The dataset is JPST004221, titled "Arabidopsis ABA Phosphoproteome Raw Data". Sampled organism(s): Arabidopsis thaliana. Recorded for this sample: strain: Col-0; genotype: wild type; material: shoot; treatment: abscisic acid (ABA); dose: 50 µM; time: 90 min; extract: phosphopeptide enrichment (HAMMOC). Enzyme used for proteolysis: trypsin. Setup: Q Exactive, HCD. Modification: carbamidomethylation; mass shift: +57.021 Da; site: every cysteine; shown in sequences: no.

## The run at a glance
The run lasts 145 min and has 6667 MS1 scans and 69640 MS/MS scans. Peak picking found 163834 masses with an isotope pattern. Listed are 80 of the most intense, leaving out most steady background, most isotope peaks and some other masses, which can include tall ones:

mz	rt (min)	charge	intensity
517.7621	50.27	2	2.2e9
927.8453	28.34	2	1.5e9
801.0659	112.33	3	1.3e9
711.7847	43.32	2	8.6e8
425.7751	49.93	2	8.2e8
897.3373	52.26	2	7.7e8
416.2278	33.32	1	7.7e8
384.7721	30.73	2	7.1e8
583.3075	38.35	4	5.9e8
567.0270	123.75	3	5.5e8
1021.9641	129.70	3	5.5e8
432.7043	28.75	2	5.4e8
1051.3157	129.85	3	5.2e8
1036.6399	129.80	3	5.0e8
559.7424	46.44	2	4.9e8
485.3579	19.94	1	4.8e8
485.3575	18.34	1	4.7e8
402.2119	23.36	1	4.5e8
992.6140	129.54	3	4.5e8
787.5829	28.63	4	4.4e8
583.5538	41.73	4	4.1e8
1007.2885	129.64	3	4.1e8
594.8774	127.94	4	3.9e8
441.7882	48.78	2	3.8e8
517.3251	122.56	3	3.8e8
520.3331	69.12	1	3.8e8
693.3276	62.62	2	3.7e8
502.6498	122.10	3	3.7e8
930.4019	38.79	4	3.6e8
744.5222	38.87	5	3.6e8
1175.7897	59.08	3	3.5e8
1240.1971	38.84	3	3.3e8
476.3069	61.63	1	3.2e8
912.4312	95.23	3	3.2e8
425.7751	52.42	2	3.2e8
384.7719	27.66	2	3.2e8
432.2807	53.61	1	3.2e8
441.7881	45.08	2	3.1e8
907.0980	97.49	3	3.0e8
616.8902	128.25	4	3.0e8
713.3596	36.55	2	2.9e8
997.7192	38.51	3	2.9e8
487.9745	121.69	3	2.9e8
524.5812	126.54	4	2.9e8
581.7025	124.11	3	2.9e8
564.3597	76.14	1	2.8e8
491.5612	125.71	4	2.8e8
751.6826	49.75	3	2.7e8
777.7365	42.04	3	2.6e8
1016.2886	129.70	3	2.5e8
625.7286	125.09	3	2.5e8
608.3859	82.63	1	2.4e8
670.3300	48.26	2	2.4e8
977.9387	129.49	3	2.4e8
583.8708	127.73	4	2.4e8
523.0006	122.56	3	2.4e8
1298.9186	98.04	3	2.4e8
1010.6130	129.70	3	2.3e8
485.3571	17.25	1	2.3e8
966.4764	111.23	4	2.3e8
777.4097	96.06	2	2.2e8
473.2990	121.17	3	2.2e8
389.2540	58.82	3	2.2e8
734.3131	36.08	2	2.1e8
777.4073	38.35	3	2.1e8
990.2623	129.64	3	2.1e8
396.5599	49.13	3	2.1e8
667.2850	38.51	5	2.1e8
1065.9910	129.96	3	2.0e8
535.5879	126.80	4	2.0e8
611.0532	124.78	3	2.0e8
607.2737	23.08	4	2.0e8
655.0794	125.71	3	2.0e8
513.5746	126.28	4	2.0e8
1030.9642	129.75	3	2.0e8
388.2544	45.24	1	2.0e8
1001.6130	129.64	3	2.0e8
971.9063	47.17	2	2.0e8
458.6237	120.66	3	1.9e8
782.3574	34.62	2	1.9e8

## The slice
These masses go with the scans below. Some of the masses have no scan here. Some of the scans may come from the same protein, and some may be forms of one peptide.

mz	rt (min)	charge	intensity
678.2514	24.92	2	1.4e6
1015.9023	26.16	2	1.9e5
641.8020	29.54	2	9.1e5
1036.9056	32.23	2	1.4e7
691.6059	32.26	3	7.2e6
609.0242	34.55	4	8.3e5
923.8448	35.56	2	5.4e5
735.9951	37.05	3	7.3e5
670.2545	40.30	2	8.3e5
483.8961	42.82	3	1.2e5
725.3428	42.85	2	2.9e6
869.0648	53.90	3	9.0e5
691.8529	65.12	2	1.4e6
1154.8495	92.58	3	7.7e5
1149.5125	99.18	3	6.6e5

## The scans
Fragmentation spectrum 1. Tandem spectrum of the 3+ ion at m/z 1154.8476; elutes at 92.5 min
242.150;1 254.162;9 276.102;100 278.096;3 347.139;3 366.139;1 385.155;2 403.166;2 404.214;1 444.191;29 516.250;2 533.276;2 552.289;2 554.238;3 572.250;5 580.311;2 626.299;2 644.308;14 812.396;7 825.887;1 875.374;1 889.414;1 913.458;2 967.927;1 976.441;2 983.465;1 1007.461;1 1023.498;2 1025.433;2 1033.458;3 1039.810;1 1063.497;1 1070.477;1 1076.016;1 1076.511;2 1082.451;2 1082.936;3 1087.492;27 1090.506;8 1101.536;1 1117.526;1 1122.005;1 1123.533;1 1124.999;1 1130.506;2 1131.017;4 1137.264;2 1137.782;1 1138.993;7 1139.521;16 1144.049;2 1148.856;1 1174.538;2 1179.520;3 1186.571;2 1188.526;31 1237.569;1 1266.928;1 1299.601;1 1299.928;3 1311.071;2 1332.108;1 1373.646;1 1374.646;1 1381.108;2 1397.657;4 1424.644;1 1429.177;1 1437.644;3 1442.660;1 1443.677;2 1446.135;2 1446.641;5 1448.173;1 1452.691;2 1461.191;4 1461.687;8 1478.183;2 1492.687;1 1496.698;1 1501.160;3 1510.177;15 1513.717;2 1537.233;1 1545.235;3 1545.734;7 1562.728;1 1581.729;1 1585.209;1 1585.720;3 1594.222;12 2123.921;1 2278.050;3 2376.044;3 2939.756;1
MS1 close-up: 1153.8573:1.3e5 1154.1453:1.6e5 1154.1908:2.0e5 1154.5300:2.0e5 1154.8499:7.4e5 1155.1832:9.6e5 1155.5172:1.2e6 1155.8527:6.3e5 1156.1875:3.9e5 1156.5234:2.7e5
Peak annotations: [(276.102, "y2"), (347.139, "y3"), (444.191, "y4"), (572.250, "y5"), (1087.492, "y10"), (1186.571, "y11"), (254.162, "b2"), (552.289, "b6"), (913.458, "b9"), (1101.536, "b11"), (1373.646, "b14"), (1025.433, "b19++"), (1082.451, "b20++"), (1138.993, "b21++"), (2376.044, "b22"), (1188.526, "b22++"), (1446.135, "b27++"), (1510.177, "b28++"), (1594.222, "b30++"), (1023.498, "y10-CH4SO"), (983.465, "b10-NH3"), (1442.660, "b15-H3PO4"), (1513.717, "b16-H3PO4"), (825.887, "b17-H3PO4++"), (976.441, "b19-H3PO4++"), (1033.458, "b20-H3PO4++"), (2278.050, "b22-H3PO4"), (1179.520, "b22-H2O++"), (1437.644, "b27-NH3++"), (1461.191, "b28-H3PO4++"), (1501.160, "b28-H2O++"), (1545.235, "b30-H3PO4++"), (1585.209, "b30-H2O++"), (1585.720, "b30-NH3++"), (242.150, "internal LQ"), (403.166, "internal PM(+15.99)GT"), (516.250, "internal PM(+15.99)GTL"), (644.308, "internal PM(+15.99)GTLQ"), (1374.646, "b14 M+1"), (1446.641, "b27++ M+1"), (1461.687, "b28-H3PO4++ M+1"), (1545.734, "b30-H3PO4++ M+1")]
Best hit: RPPGGSPTYSTGSQS(+79.97)AHWDNIVPM(+15.99)GTLQPAPC - 95%

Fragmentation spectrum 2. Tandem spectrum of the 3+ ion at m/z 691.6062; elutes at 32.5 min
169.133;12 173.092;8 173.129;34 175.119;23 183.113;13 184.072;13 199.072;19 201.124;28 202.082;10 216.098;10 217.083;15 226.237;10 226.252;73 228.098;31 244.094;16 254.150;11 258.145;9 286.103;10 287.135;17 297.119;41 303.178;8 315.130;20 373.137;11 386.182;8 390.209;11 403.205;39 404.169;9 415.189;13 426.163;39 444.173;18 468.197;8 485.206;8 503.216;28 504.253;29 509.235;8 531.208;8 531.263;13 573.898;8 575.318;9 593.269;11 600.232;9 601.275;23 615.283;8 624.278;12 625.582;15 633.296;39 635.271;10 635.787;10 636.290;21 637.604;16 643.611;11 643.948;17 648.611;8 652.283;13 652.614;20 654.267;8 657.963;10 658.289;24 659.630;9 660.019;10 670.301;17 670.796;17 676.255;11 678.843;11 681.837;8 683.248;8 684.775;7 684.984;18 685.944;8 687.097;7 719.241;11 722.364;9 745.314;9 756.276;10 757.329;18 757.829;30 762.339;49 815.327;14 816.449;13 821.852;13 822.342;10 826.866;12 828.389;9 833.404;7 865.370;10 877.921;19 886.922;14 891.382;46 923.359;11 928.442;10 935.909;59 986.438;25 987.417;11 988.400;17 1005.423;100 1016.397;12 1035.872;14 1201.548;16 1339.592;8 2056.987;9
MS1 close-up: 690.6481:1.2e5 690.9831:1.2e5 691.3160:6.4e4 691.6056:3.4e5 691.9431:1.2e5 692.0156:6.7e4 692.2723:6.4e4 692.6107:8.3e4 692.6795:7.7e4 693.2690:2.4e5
Peak annotations: [(175.119, "y1"), (303.178, "y2"), (390.209, "y3"), (504.253, "y4"), (633.296, "y5"), (762.339, "y6"), (891.382, "y7"), (1005.423, "y8"), (503.216, "y8++"), (1201.548, "y10"), (601.275, "y10++"), (684.775, "y11++"), (815.327, "y14++"), (923.359, "y16++"), (228.098, "b2"), (315.130, "b3"), (444.173, "b4"), (531.208, "b5"), (615.283, "y5-H2O"), (745.314, "y6-NH3"), (987.417, "y8-H2O"), (988.400, "y8-NH3"), (635.787, "y11-H3PO4++"), (297.119, "b3-H2O"), (426.163, "b4-H2O"), (600.232, "b6-H2O"), (287.135, "a3"), (373.137, "internal NEE")]
Best hit: (+42.01)-ANSESSSS(+79.97)PVNEEENSQR - 98%

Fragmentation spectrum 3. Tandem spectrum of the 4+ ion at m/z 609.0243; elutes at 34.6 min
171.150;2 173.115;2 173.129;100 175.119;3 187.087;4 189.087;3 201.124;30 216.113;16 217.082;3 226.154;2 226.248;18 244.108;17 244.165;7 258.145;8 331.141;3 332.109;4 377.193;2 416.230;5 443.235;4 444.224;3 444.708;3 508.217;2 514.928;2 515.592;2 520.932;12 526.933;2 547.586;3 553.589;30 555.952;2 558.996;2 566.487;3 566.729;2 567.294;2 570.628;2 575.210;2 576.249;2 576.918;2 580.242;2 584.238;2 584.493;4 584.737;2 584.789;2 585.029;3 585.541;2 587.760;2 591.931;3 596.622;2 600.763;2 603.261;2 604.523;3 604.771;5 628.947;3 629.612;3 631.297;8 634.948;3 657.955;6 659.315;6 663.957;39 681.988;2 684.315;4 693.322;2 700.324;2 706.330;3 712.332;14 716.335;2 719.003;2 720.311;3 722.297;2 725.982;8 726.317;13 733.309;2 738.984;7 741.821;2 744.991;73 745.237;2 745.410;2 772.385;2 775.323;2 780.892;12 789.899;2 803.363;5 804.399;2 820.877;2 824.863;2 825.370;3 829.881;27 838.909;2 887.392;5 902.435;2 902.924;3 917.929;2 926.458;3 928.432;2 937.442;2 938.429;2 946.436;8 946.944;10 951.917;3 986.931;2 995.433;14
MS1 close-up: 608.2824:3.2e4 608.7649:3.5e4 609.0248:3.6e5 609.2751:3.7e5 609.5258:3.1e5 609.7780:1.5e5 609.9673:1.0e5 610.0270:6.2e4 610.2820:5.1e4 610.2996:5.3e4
Peak annotations: [(244.165, "y2"), (508.217, "y4"), (444.708, "y7++"), (684.315, "y11++"), (829.881, "y14++"), (553.589, "y14+++"), (887.392, "y15++"), (591.931, "y15+++"), (951.917, "y16++"), (634.948, "y16+++"), (995.433, "y17++"), (663.957, "y17+++"), (725.982, "y18+++"), (744.991, "y19+++"), (558.996, "y19++++"), (201.124, "b2"), (258.145, "b3"), (444.224, "b4"), (775.323, "b7"), (226.154, "y2-H2O"), (780.892, "y14-H3PO4++"), (820.877, "y14-H2O++"), (902.924, "y16-H3PO4++"), (946.436, "y17-H3PO4++"), (173.129, "a2"), (416.230, "a4"), (604.523, "precursor-H2O++++"), (604.771, "precursor-NH3++++"), (189.087, "internal SE-CO"), (216.113, "internal GW-CO"), (217.082, "internal SE"), (244.108, "internal GW"), (331.141, "internal GWS"), (332.109, "internal SED"), (726.317, "y18+++ M+1"), (946.944, "y17-H3PO4++ M+1")]
Best hit: SLGWSEDPGHHENVHSRPS(+79.97)PK - 95%

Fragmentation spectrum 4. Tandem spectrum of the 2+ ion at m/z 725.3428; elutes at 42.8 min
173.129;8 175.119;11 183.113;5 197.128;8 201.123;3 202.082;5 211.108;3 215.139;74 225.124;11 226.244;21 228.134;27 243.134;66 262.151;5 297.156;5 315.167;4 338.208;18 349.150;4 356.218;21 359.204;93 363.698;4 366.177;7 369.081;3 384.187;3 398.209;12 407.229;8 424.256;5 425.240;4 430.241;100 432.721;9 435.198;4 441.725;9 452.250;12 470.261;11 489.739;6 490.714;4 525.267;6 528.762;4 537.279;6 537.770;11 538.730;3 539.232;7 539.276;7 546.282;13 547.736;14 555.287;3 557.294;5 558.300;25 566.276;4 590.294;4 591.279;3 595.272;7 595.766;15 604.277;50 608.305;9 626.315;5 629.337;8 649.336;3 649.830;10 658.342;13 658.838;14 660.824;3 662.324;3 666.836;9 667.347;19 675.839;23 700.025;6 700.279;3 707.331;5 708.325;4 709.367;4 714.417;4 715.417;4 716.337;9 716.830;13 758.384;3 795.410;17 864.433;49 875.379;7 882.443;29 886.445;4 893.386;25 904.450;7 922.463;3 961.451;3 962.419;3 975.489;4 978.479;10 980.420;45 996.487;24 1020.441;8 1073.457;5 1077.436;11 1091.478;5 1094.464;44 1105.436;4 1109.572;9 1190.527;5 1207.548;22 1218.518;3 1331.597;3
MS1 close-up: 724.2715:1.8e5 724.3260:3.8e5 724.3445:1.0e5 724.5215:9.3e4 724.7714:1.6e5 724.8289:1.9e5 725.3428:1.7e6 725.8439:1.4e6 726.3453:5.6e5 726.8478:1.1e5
Peak annotations: [(175.119, "y1"), (262.151, "y2"), (359.204, "y3"), (430.241, "y4"), (558.300, "y5"), (629.337, "y6"), (363.698, "y7++"), (893.386, "y8"), (980.420, "y9"), (490.714, "y9++"), (1094.464, "y10"), (547.736, "y10++"), (1207.548, "y11"), (604.277, "y11++"), (660.824, "y12++"), (243.134, "b2"), (356.218, "b3"), (470.261, "b4"), (557.294, "b5"), (1020.441, "b9"), (1091.478, "b10"), (709.367, "y7-NH3"), (795.410, "y8-H3PO4"), (875.379, "y8-H2O"), (398.209, "y8-H3PO4++"), (882.443, "y9-H3PO4"), (441.725, "y9-H3PO4++"), (996.487, "y10-H3PO4"), (1077.436, "y10-NH3"), (538.730, "y10-H2O++"), (1109.572, "y11-H3PO4"), (1190.527, "y11-NH3"), (555.287, "y11-H3PO4++"), (595.272, "y11-H2O++"), (595.766, "y11-NH3++"), (225.124, "b2-H2O"), (338.208, "b3-H2O"), (452.250, "b4-H2O"), (626.315, "b6-H3PO4"), (922.463, "b9-H3PO4"), (1073.457, "b10-H2O"), (215.139, "a2"), (716.337, "precursor-H2O++"), (716.830, "precursor-NH3++"), (202.082, "internal NS"), (228.134, "internal LN"), (297.156, "internal PAQ"), (315.167, "internal LNS"), (369.081, "internal NSS(+79.97)"), (384.187, "internal QAPS")]
Best hit: EILNSS(+79.97)PAQAPSR - 99%

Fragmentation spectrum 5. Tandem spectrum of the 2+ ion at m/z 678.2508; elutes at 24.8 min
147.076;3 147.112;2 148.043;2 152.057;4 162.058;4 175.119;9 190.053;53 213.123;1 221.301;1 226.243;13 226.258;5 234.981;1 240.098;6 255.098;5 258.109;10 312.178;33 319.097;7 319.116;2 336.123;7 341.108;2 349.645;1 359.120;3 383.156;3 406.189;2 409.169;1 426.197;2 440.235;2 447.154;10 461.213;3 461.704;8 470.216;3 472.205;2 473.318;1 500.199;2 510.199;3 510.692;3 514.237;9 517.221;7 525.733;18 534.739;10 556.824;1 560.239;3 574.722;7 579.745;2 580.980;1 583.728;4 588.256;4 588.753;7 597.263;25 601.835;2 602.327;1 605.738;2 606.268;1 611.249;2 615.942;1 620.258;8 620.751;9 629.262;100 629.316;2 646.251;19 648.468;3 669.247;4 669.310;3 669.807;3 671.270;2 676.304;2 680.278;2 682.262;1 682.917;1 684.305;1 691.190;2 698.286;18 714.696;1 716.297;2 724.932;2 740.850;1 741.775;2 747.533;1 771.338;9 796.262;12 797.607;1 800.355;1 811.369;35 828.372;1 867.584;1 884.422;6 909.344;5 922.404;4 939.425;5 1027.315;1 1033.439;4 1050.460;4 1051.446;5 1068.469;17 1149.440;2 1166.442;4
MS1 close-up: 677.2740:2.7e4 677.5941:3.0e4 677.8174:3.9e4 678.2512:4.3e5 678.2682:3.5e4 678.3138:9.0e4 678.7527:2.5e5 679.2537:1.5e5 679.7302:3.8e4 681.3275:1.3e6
Peak annotations: [(175.119, "y1"), (312.178, "y2"), (514.237, "y4"), (629.262, "y5"), (796.262, "y6"), (909.344, "y7"), (1166.442, "y9"), (583.728, "y9++"), (190.053, "b1"), (319.097, "b2"), (447.154, "b3"), (560.239, "b4"), (611.249, "y5-H2O"), (698.286, "y6-H3PO4"), (349.645, "y6-H3PO4++"), (811.369, "y7-H3PO4"), (406.189, "y7-H3PO4++"), (939.425, "y8-H3PO4"), (470.216, "y8-H3PO4++"), (510.199, "y8-H2O++"), (510.692, "y8-NH3++"), (1068.469, "y9-H3PO4"), (534.739, "y9-H3PO4++"), (574.722, "y9-H2O++"), (255.098, "b2-CH4SO"), (383.156, "b3-CH4SO"), (162.058, "a1"), (646.251, "precursor-CH4SO++"), (669.247, "precursor-H2O++"), (240.098, "internal EQ-H2O"), (258.109, "internal EQ")]
Best hit: (+42.01)-M(+15.99)EQLS(+79.97)DSDHR - 98%

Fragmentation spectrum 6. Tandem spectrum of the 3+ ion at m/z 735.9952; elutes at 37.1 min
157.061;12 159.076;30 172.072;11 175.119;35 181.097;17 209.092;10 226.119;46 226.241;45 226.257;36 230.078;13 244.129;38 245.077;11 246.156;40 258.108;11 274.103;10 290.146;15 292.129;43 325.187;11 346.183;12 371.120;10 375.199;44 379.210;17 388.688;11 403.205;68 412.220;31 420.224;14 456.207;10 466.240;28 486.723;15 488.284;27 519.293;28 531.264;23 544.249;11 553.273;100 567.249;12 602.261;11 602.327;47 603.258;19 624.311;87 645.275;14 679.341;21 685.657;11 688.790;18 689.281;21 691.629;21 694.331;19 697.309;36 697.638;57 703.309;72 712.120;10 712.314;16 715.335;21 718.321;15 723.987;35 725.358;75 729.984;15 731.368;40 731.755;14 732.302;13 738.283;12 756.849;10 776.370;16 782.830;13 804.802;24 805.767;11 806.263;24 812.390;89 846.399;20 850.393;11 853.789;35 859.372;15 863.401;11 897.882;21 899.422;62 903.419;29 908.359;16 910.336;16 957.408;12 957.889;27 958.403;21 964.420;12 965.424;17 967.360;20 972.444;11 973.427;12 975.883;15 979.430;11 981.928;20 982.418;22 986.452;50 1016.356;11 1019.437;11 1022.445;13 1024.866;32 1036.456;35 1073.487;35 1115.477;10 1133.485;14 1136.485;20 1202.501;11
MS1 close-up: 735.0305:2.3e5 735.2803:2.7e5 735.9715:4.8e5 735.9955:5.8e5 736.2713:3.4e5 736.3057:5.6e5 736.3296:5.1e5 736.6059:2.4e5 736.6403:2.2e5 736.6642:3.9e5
Peak annotations: [(175.119, "y1"), (379.210, "y3"), (466.240, "y4"), (553.273, "y5"), (624.311, "y6"), (725.358, "y7"), (812.390, "y8"), (899.422, "y9"), (986.452, "y10"), (1073.487, "y11"), (715.335, "y15++"), (897.882, "y18++"), (981.928, "y20++"), (244.129, "b2"), (412.220, "b4"), (1133.485, "b11"), (567.249, "b11++"), (756.849, "y16-H3PO4++"), (226.119, "b2-H2O"), (679.341, "b7-H3PO4"), (957.408, "b9-H2O"), (1115.477, "b11-H2O"), (1202.501, "b12-H2O"), (645.275, "b13-H2O++"), (688.790, "b14-H2O++"), (689.281, "b14-NH3++"), (732.302, "b15-H2O++"), (782.830, "b16-H2O++"), (729.984, "precursor-H2O+++"), (159.076, "internal TG"), (292.129, "internal SGF")]
Best hit: DKPAPST(+79.97)PTGTSSSSTASSGFR - 85% / DKPAPS(+79.97)TPTGTSSSSTASSGFR - 15%

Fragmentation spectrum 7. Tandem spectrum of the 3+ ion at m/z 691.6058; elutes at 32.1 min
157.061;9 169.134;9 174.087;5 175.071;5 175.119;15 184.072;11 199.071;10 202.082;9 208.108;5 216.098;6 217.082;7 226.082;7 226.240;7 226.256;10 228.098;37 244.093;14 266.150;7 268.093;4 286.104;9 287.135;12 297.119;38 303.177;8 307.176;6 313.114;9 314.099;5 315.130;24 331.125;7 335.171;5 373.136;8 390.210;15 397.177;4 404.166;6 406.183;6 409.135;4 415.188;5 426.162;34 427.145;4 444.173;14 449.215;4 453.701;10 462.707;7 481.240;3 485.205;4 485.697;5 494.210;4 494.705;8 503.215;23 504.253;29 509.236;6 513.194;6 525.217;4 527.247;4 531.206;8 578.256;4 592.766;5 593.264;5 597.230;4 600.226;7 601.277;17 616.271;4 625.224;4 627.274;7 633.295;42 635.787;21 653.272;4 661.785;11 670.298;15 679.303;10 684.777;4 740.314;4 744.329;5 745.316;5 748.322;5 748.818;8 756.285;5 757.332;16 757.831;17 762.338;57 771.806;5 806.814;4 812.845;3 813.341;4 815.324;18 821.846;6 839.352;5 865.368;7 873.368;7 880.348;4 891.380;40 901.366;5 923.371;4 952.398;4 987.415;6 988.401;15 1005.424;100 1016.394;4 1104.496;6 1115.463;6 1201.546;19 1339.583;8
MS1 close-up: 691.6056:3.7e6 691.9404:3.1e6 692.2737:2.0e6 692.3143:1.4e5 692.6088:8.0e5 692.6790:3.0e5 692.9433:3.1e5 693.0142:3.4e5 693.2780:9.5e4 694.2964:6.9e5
Same precursor as scan 2 and at about the same time. Recurring here: that scan's y6, y7, y8, y8++, y10, y10++, y11++ and y14++.
Peak annotations: [(175.119, "y1"), (303.177, "y2"), (390.210, "y3"), (504.253, "y4"), (633.295, "y5"), (762.338, "y6"), (891.380, "y7"), (1005.424, "y8"), (503.215, "y8++"), (1104.496, "y9"), (1201.546, "y10"), (601.277, "y10++"), (684.777, "y11++"), (771.806, "y13++"), (815.324, "y14++"), (228.098, "b2"), (315.130, "b3"), (444.173, "b4"), (531.206, "b5"), (616.271, "y5-NH3"), (744.329, "y6-H2O"), (745.316, "y6-NH3"), (873.368, "y7-H2O"), (987.415, "y8-H2O"), (988.401, "y8-NH3"), (494.210, "y8-H2O++"), (494.705, "y8-NH3++"), (592.766, "y10-NH3++"), (635.787, "y11-H3PO4++"), (679.303, "y12-H3PO4++"), (806.814, "y14-NH3++"), (297.119, "b3-H2O"), (426.162, "b4-H2O"), (427.145, "b4-NH3"), (513.194, "b5-H2O"), (600.226, "b6-H2O"), (287.135, "a3"), (157.061, "internal SS-H2O"), (174.087, "internal NS-CO"), (175.071, "internal SS"), (184.072, "internal NS-H2O"), (199.071, "internal SE-H2O"), (202.082, "internal NS"), (216.098, "internal SQ"), (217.082, "internal SE"), (226.082, "internal NE-H2O"), (244.093, "internal NE"), (313.114, "internal NSE-H2O"), (331.125, "internal NSE"), (373.136, "internal NEE"), (593.264, "y10-NH3++ M+1")]
Best hit: (+42.01)-ANSESSSS(+79.97)PVNEEENSQR - 99%

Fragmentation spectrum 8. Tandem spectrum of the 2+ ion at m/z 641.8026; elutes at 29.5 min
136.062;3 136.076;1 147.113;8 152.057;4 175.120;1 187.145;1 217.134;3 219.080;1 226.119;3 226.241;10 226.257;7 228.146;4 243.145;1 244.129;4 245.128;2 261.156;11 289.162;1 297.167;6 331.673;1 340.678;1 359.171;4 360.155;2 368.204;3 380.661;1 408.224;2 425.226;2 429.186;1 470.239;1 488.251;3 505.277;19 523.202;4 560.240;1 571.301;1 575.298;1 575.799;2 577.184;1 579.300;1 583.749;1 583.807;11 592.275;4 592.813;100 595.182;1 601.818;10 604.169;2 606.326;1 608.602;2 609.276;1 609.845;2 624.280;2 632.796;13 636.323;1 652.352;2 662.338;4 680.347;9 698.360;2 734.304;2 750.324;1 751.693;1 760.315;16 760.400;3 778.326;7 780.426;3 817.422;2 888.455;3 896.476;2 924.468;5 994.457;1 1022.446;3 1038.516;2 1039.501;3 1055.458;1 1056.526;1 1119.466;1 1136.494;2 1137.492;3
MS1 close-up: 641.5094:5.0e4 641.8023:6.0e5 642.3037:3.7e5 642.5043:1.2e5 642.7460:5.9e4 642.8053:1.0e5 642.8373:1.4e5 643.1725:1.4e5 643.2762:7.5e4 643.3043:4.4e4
Peak annotations: [(147.113, "y1"), (261.156, "y2"), (408.224, "y3"), (505.277, "y4"), (606.326, "y5"), (760.400, "y7"), (817.422, "y8"), (888.455, "y9"), (1055.458, "y10"), (228.146, "b2"), (523.202, "b5"), (778.326, "b8"), (1022.446, "b10"), (1136.494, "b11"), (243.145, "y2-H2O"), (244.129, "y2-NH3"), (488.251, "y4-NH3"), (297.167, "b3-H3PO4"), (368.204, "b4-H3PO4"), (425.226, "b5-H3PO4"), (579.300, "b7-H3PO4"), (680.347, "b8-H3PO4"), (760.315, "b8-H2O"), (340.678, "b8-H3PO4++"), (380.661, "b8-H2O++"), (429.186, "b9-H2O++"), (924.468, "b10-H3PO4"), (1038.516, "b11-H3PO4"), (1119.466, "b11-NH3"), (560.240, "b11-NH3++"), (994.457, "a10"), (592.813, "precursor-H3PO4++"), (632.796, "precursor-H2O++"), (217.134, "internal PF-CO"), (226.119, "internal AGP"), (245.128, "internal PF"), (359.171, "internal PFN"), (1137.492, "b11 M+1")]
Best hit: RAS(+79.97)AGPGTPFNK - 99%

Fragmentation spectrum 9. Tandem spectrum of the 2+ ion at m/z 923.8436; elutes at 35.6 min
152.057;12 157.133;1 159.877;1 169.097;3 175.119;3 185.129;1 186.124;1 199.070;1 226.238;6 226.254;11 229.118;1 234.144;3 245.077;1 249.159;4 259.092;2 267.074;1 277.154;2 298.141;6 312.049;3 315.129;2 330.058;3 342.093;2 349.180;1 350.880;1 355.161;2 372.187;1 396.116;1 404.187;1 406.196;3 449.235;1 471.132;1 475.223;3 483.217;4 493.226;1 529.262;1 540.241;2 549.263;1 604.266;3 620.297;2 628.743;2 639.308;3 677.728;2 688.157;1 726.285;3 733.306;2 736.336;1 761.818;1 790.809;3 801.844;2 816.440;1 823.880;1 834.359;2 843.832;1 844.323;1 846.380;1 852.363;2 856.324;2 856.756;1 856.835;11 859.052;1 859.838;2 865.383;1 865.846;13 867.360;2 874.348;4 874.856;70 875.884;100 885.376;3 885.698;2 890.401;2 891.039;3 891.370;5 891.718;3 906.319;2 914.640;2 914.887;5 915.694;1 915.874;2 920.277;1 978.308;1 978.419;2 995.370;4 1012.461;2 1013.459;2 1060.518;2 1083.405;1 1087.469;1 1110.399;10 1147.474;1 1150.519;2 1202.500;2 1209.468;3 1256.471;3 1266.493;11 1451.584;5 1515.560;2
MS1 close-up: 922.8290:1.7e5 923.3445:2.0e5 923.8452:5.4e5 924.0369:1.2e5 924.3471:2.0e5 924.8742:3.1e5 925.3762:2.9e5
Peak annotations: [(175.119, "y1"), (349.180, "y3"), (620.297, "y6"), (677.728, "y12++"), (277.154, "b2"), (406.196, "b3"), (493.226, "b4"), (856.324, "y8-H3PO4"), (1256.471, "y12-H3PO4"), (628.743, "y12-H3PO4++"), (475.223, "b4-H2O"), (249.159, "a2"), (874.856, "precursor-H3PO4++")]
Best hit: YLESPSESS(+79.97)S(+79.97)PSSSSR - 15% / YLESPS(+79.97)ESSS(+79.97)PSSSSR - 5% / YLESPSES(+79.97)SS(+79.97)PSSSSR - 5%

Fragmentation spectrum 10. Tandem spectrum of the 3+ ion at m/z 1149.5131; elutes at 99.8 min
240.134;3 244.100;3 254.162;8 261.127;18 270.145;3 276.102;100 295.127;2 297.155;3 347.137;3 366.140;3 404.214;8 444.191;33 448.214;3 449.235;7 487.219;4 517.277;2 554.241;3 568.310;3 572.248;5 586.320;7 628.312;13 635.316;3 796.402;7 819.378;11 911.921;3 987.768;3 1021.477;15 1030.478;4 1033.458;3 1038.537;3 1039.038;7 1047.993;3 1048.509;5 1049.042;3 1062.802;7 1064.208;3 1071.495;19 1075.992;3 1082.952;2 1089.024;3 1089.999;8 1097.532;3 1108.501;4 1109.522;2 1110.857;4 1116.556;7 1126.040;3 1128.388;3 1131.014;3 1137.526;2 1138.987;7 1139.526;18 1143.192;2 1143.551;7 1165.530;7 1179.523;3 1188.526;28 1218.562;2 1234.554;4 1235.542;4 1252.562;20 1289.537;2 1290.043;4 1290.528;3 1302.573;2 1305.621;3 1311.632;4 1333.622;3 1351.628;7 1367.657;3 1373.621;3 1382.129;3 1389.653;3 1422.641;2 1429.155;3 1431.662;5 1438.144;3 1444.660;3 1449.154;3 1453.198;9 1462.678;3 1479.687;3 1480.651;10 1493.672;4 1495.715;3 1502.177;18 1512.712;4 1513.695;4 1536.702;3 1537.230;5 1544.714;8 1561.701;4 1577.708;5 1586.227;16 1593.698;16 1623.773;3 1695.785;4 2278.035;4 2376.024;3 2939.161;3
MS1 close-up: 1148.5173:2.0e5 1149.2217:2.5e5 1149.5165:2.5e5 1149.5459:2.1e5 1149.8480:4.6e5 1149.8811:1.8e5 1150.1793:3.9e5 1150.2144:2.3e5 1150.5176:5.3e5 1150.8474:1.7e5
Against scan 1, this peptide measures about 16.00 Da lighter. Recurring here: scan 1's b14, b21++, b22, b22++, y2, y3, y4 and y5. Shifted by that mass, divided by the ion's charge: that scan's b27++ to 1438.144, b28++ to 1502.177, b30++ to 1586.227, y10 to 1071.495.
Peak annotations: [(276.102, "y2"), (347.137, "y3"), (444.191, "y4"), (572.248, "y5"), (1071.495, "y10"), (1512.712, "y14"), (254.162, "b2"), (1373.621, "b14"), (1138.987, "b21++"), (2376.024, "b22"), (1188.526, "b22++"), (1302.573, "b24++"), (1438.144, "b27++"), (1502.177, "b28++"), (1586.227, "b30++"), (1218.562, "y23-H3PO4++"), (1513.695, "b16-H3PO4"), (1033.458, "b20-H3PO4++"), (1089.999, "b21-H3PO4++"), (2278.035, "b22-H3PO4"), (1139.526, "b22-H3PO4++"), (1179.523, "b22-H2O++"), (1429.155, "b27-H2O++"), (1453.198, "b28-H3PO4++"), (1493.672, "b28-NH3++"), (1537.230, "b30-H3PO4++"), (1577.708, "b30-NH3++"), (297.155, "internal QPA"), (628.312, "internal PMGTLQ")]
Best hit: RPPGGSPTYSTGSQS(+79.97)AHWDNIVPMGTLQPAPC - 55% / RPPGGSPTYS(+79.97)TGSQSAHWDNIVPMGTLQPAPC - 10% / RPPGGSPTYSTGS(+79.97)QSAHWDNIVPMGTLQPAPC - 10% / RPPGGS(+79.97)PTYSTGSQSAHWDNIVPMGTLQPAPC - 5%

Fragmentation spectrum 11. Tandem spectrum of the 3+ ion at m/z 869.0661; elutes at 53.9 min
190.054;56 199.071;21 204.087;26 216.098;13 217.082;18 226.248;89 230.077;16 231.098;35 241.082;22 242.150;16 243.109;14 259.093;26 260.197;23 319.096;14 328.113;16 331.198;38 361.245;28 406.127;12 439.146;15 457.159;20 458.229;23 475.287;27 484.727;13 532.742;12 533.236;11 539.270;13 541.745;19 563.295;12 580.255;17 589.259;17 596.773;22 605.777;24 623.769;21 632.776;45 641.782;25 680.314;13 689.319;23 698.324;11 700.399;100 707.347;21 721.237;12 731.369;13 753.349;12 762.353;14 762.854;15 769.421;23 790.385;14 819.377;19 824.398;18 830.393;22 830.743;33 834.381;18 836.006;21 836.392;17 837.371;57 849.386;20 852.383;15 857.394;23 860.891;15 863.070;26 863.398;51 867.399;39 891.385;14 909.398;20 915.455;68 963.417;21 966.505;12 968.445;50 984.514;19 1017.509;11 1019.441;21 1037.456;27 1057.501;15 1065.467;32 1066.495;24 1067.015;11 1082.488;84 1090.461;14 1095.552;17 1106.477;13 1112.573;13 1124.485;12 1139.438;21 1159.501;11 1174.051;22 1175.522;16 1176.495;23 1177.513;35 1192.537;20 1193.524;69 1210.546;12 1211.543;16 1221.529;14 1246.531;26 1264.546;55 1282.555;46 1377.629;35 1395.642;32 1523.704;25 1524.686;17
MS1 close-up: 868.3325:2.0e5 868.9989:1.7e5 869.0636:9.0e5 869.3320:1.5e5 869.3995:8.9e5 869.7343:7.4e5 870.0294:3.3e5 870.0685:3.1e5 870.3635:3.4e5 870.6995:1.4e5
Peak annotations: [(260.197, "y2"), (361.245, "y3"), (475.287, "y4"), (700.399, "y6"), (867.399, "y7"), (968.445, "y8"), (484.727, "y8++"), (1082.488, "y9"), (541.745, "y9++"), (1210.546, "y10"), (605.777, "y10++"), (1174.051, "y21++"), (259.093, "b2"), (909.398, "b8"), (1037.456, "b9"), (1124.485, "b10"), (1282.555, "b12"), (641.782, "b12++"), (1395.642, "b13"), (698.324, "b13++"), (1523.704, "b14"), (762.353, "b14++"), (819.377, "b15++"), (769.421, "y7-H3PO4"), (849.386, "y7-H2O"), (984.514, "y9-H3PO4"), (1065.467, "y9-NH3"), (532.742, "y9-H2O++"), (533.236, "y9-NH3++"), (1112.573, "y10-H3PO4"), (1192.537, "y10-H2O"), (1193.524, "y10-NH3"), (596.773, "y10-H2O++"), (1057.501, "y19-NH3++"), (241.082, "b2-H2O"), (328.113, "b3-H2O"), (457.159, "b4-H2O"), (891.385, "b8-H2O"), (1019.441, "b9-H2O"), (1106.477, "b10-H2O"), (1177.513, "b11-H2O"), (589.259, "b11-H2O++"), (1264.546, "b12-H2O"), (632.776, "b12-H2O++"), (1377.629, "b13-H2O"), (689.319, "b13-H2O++"), (753.349, "b14-H2O++"), (860.891, "b16-H2O++"), (1221.529, "b22-NH3++"), (231.098, "a2"), (863.070, "precursor-H2O+++"), (863.398, "precursor-NH3+++"), (199.071, "internal ES-H2O"), (216.098, "internal QS"), (217.082, "internal ES"), (242.150, "internal IQ"), (243.109, "internal QN"), (563.295, "internal PSHIQ"), (762.854, "b14++ M+1"), (1211.543, "y10 M+1")]
Best hit: EESEPSHIQSASIQNTS(+79.97)PQNTLK - 99%

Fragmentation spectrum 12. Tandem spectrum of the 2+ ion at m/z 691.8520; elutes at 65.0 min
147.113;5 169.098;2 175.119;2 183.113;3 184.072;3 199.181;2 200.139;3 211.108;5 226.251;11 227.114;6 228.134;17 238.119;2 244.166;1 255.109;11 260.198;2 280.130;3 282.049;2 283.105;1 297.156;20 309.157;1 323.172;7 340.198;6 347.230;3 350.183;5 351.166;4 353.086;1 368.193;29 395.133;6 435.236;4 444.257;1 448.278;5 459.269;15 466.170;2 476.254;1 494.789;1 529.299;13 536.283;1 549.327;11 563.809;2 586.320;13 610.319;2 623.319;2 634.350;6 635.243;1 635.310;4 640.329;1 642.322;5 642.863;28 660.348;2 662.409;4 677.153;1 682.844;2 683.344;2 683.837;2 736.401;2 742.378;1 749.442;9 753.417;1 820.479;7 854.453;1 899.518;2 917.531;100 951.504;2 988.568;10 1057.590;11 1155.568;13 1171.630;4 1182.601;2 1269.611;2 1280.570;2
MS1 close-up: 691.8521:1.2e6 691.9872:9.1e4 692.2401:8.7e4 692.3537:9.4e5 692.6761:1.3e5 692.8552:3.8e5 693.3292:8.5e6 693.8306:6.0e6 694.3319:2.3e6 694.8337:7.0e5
Peak annotations: [(147.113, "y1"), (260.198, "y2"), (347.230, "y3"), (448.278, "y4"), (549.327, "y5"), (662.409, "y6"), (749.442, "y7"), (820.479, "y8"), (917.531, "y9"), (459.269, "y9++"), (988.568, "y10"), (494.789, "y10++"), (1155.568, "y11"), (1269.611, "y12"), (635.310, "y12++"), (228.134, "b2"), (395.133, "b3"), (466.170, "b4"), (899.518, "y9-H2O"), (1057.590, "y11-H3PO4"), (529.299, "y11-H3PO4++"), (1171.630, "y12-H3PO4"), (586.320, "y12-H3PO4++"), (211.108, "b2-NH3"), (297.156, "b3-H3PO4"), (368.193, "b4-H3PO4"), (536.283, "b6-H3PO4"), (623.319, "b7-H3PO4"), (736.401, "b8-H3PO4"), (200.139, "a2"), (642.863, "precursor-H3PO4++"), (682.844, "precursor-H2O++"), (683.344, "precursor-NH3++"), (169.098, "internal AP"), (282.049, "internal NS(+79.97)"), (353.086, "internal NS(+79.97)A")]
Best hit: INS(+79.97)APASITTSLK - 99%

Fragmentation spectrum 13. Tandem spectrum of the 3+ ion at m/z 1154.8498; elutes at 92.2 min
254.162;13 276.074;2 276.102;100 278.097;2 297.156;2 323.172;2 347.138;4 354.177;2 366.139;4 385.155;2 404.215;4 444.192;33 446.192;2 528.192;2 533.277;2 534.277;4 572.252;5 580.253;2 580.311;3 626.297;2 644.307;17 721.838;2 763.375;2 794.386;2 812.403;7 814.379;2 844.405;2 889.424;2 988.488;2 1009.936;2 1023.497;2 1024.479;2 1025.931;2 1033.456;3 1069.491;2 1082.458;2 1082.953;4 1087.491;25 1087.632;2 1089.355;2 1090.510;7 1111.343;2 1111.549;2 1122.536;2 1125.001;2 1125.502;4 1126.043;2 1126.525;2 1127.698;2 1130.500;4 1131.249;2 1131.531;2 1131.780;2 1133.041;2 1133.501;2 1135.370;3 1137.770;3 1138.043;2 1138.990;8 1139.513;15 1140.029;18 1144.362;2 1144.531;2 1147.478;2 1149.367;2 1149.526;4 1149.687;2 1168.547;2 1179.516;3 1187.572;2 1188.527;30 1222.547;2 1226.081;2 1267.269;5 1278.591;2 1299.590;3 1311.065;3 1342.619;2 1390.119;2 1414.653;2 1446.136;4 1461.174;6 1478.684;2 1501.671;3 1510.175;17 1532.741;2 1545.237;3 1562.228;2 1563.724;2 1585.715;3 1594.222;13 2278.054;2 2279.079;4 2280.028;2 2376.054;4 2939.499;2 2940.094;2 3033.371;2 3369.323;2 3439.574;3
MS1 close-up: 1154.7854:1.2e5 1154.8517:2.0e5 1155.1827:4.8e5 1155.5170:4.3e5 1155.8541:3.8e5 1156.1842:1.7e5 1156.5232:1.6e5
The same precursor as scan 1 and at about the same time. Shared peaks include scan 1's b27++, b28++, b30++, y2, y3, y4, y5 and y10.
Peak annotations: [(276.102, "y2"), (347.138, "y3"), (444.192, "y4"), (572.252, "y5"), (1087.491, "y10"), (254.162, "b2"), (1082.458, "b20++"), (1138.990, "b21++"), (2376.054, "b22"), (1188.527, "b22++"), (1446.136, "b27++"), (1510.175, "b28++"), (1594.222, "b30++"), (1023.497, "y10-CH4SO"), (1069.491, "y10-H2O"), (1168.547, "y11-H2O"), (534.277, "b6-H2O"), (721.838, "b15-H3PO4++"), (1033.456, "b20-H3PO4++"), (2278.054, "b22-H3PO4"), (1179.516, "b22-H2O++"), (1501.671, "b28-NH3++"), (1545.237, "b30-H3PO4++"), (1585.715, "b30-NH3++"), (297.156, "internal QPA"), (644.307, "internal PM(+15.99)GTLQ"), (1082.953, "b20++ M+1")]
Best hit: RPPGGSPTYSTGSQS(+79.97)AHWDNIVPM(+15.99)GTLQPAPC - 55% / RPPGGS(+79.97)PTYSTGSQSAHWDNIVPM(+15.99)GTLQPAPC - 10% / RPPGGSPTYS(+79.97)TGSQSAHWDNIVPM(+15.99)GTLQPAPC - 5% / RPPGGSPTYSTGS(+79.97)QSAHWDNIVPM(+15.99)GTLQPAPC - 5%

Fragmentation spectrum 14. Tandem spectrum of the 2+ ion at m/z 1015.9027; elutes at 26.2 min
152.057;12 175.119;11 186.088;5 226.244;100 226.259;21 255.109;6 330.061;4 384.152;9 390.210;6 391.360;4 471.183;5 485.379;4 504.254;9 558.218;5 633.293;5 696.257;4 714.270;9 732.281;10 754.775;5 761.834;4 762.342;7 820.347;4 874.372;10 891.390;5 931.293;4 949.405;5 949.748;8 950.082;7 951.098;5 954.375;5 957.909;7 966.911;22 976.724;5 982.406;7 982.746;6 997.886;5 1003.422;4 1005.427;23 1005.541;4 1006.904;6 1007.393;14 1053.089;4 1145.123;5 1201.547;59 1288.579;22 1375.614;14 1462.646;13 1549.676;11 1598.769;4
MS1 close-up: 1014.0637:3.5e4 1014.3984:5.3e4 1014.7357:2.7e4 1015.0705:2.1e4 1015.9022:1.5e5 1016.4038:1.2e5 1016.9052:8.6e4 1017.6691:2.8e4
Compared with scan 7, this peptide measures about 42.00 Da lighter. Shared peaks include that scan's y1, y3, y4, y5, y6, y7, y8 and y10. Moved by the same mass: that scan's b2 to 186.088.
Peak annotations: [(175.119, "y1"), (390.210, "y3"), (504.254, "y4"), (633.293, "y5"), (762.342, "y6"), (891.390, "y7"), (1005.427, "y8"), (1201.547, "y10"), (1288.579, "y11"), (1375.614, "y12"), (1462.646, "y13"), (1549.676, "y14"), (186.088, "b2"), (874.372, "y16-H3PO4++"), (255.109, "b3-H3PO4"), (384.152, "b4-H3PO4"), (471.183, "b5-H3PO4"), (558.218, "b6-H3PO4"), (732.281, "b8-H3PO4"), (966.911, "precursor-H3PO4++"), (1006.904, "precursor-H2O++"), (1007.393, "precursor-NH3++")]
Best hit: ANS(+79.97)ESSSSPVNEEENSQR - 95%

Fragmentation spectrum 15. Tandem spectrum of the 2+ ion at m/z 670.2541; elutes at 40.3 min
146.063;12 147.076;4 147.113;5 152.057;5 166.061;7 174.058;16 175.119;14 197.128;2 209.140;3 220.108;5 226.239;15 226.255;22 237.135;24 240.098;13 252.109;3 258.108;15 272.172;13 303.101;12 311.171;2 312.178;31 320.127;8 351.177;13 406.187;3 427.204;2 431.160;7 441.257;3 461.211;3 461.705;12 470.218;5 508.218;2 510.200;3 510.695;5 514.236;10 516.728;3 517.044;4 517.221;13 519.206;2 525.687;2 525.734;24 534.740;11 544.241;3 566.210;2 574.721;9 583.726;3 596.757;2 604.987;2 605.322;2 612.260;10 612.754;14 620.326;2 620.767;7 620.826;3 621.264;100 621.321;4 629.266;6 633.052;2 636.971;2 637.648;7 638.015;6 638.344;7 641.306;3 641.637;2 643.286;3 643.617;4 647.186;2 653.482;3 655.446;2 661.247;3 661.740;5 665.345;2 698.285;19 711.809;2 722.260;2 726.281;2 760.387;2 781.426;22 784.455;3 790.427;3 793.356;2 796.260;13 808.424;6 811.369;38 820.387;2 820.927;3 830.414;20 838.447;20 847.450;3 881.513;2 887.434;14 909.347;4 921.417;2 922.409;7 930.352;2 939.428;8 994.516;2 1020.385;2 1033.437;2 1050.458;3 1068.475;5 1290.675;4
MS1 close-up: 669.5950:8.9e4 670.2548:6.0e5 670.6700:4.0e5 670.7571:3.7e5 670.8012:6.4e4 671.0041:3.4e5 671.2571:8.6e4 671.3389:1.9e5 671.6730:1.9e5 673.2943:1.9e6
Relative to scan 5, the neutral mass is about 15.99 Da lighter. Shared peaks include that scan's y1, y2, y4, y5, y6, y7 and y9++. Moved by the same mass: scan 5's b1 to 174.058, b2 to 303.101, b3 to 431.160, b4 to 544.241.
Peak annotations: [(175.119, "y1"), (312.178, "y2"), (427.204, "y3"), (514.236, "y4"), (629.266, "y5"), (796.260, "y6"), (909.347, "y7"), (519.206, "y8++"), (583.726, "y9++"), (174.058, "b1"), (303.101, "b2"), (431.160, "b3"), (544.241, "b4"), (698.285, "y6-H3PO4"), (811.369, "y7-H3PO4"), (406.187, "y7-H3PO4++"), (939.428, "y8-H3PO4"), (1020.385, "y8-NH3"), (470.218, "y8-H3PO4++"), (510.200, "y8-H2O++"), (510.695, "y8-NH3++"), (1068.475, "y9-H3PO4"), (534.740, "y9-H3PO4++"), (574.721, "y9-H2O++"), (930.352, "b8-H3PO4"), (146.063, "a1"), (621.264, "precursor-H3PO4++"), (661.247, "precursor-H2O++"), (661.740, "precursor-NH3++"), (240.098, "internal EQ-H2O"), (258.108, "internal EQ")]
Best hit: (+42.01)-MEQLS(+79.97)DSDHR - 99%

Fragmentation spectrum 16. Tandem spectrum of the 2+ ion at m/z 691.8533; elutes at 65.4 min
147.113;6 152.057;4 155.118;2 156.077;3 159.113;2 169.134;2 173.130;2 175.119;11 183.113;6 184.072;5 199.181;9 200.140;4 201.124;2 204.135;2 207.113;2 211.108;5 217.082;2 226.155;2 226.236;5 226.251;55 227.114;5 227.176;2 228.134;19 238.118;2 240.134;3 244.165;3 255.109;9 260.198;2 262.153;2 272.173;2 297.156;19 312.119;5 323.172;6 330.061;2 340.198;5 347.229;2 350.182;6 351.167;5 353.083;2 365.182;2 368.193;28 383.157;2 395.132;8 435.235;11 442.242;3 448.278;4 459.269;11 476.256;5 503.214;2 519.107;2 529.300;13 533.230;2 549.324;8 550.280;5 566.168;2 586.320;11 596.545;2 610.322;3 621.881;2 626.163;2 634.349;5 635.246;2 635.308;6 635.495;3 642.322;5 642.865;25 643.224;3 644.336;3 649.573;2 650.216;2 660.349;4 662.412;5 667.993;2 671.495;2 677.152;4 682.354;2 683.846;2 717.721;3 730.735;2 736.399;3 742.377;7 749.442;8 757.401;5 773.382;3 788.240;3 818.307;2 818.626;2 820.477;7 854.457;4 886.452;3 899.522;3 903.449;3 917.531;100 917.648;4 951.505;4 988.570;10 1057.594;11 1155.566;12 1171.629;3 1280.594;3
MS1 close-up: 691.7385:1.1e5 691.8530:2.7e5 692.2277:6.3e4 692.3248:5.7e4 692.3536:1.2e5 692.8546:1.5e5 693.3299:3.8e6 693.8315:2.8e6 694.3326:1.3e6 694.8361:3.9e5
The same precursor as scan 12 and at about the same time. Recurring here: scan 12's y6, y7, y8, y9, y9++, y10, y11 and y12++.
Peak annotations: [(147.113, "y1"), (260.198, "y2"), (347.229, "y3"), (448.278, "y4"), (549.324, "y5"), (662.412, "y6"), (749.442, "y7"), (820.477, "y8"), (917.531, "y9"), (459.269, "y9++"), (988.570, "y10"), (1155.566, "y11"), (635.308, "y12++"), (228.134, "b2"), (395.132, "b3"), (899.522, "y9-H2O"), (1057.594, "y11-H3PO4"), (529.300, "y11-H3PO4++"), (1171.629, "y12-H3PO4"), (586.320, "y12-H3PO4++"), (211.108, "b2-NH3"), (297.156, "b3-H3PO4"), (368.193, "b4-H3PO4"), (736.399, "b8-H3PO4"), (200.140, "a2"), (642.865, "precursor-H3PO4++"), (173.130, "internal SI-CO"), (183.113, "internal SI-H2O"), (201.124, "internal SI"), (240.134, "internal APA")]
Best hit: INS(+79.97)APASITTSLK - 99%

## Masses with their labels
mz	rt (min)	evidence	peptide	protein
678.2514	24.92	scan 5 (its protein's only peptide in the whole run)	(+42.01)-M(+15.99)EQLS(+79.97)DSDHR	YUP8H12R.31 (rests on one peptide)
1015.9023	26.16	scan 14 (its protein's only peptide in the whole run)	ANS(+79.97)ESSSSPVNEEENSQR	PYL1 (rests on one peptide)
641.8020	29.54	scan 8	RAS(+79.97)AGPGTPFNK	SYTF (A0A384KVL8)
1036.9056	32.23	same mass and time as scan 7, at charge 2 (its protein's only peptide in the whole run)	(+42.01)-ANSESSSS(+79.97)PVNEEENSQR	PYL1 (rests on one peptide)
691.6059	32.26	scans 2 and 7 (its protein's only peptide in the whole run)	(+42.01)-ANSESSSS(+79.97)PVNEEENSQR	PYL1 (rests on one peptide)
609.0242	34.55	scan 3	SLGWSEDPGHHENVHSRPS(+79.97)PK	T13M11.5
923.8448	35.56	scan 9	YLESPSESS(+79.97)S(+79.97)PSSSSR (only a guess)	Formin-like protein (A0A7G2FBZ3), if the peptide is right
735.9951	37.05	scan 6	DKPAPST(+79.97)PTGTSSSSTASSGFR (site uncertain)	Transducin/WD40 repeat-like superfamily protein (F4IQ10)
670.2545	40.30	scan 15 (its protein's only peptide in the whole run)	(+42.01)-MEQLS(+79.97)DSDHR	YUP8H12R.31 (rests on one peptide)
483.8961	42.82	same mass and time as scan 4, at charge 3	EILNSS(+79.97)PAQAPSR	SYTF (A0A384KVL8)
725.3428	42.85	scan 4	EILNSS(+79.97)PAQAPSR	SYTF (A0A384KVL8)
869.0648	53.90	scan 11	EESEPSHIQSASIQNTS(+79.97)PQNTLK	T13M11.5
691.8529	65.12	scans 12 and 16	INS(+79.97)APASITTSLK	Formin-like protein (A0A7G2FBZ3)
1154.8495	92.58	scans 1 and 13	RPPGGSPTYSTGSQS(+79.97)AHWDNIVPM(+15.99)GTLQPAPC	Transducin/WD40 repeat-like superfamily protein (F4IQ10)
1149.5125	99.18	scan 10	RPPGGSPTYSTGSQS(+79.97)AHWDNIVPMGTLQPAPC (site uncertain)	Transducin/WD40 repeat-like superfamily protein (F4IQ10)

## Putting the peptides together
- Scans 1, 6, 10 and 13: 2 peptides of Transducin/WD40 repeat-like superfamily protein (At2g37160, F4IQ10). These scans cover residues 98-119 and 469-500 of its 573 residues.
- Scans 3 and 11: 2 peptides of Uncharacterized protein T13M11.5 (T13M11.5, Q9SYA5). These scans cover residues 418-438 and 930-952 of its 1188 residues.
- Scans 4 and 8: 2 peptides of SYTF (AXX17_At3g19520, A0A384KVL8). These scans cover residues 725-736 and 801-813 of its 815 residues.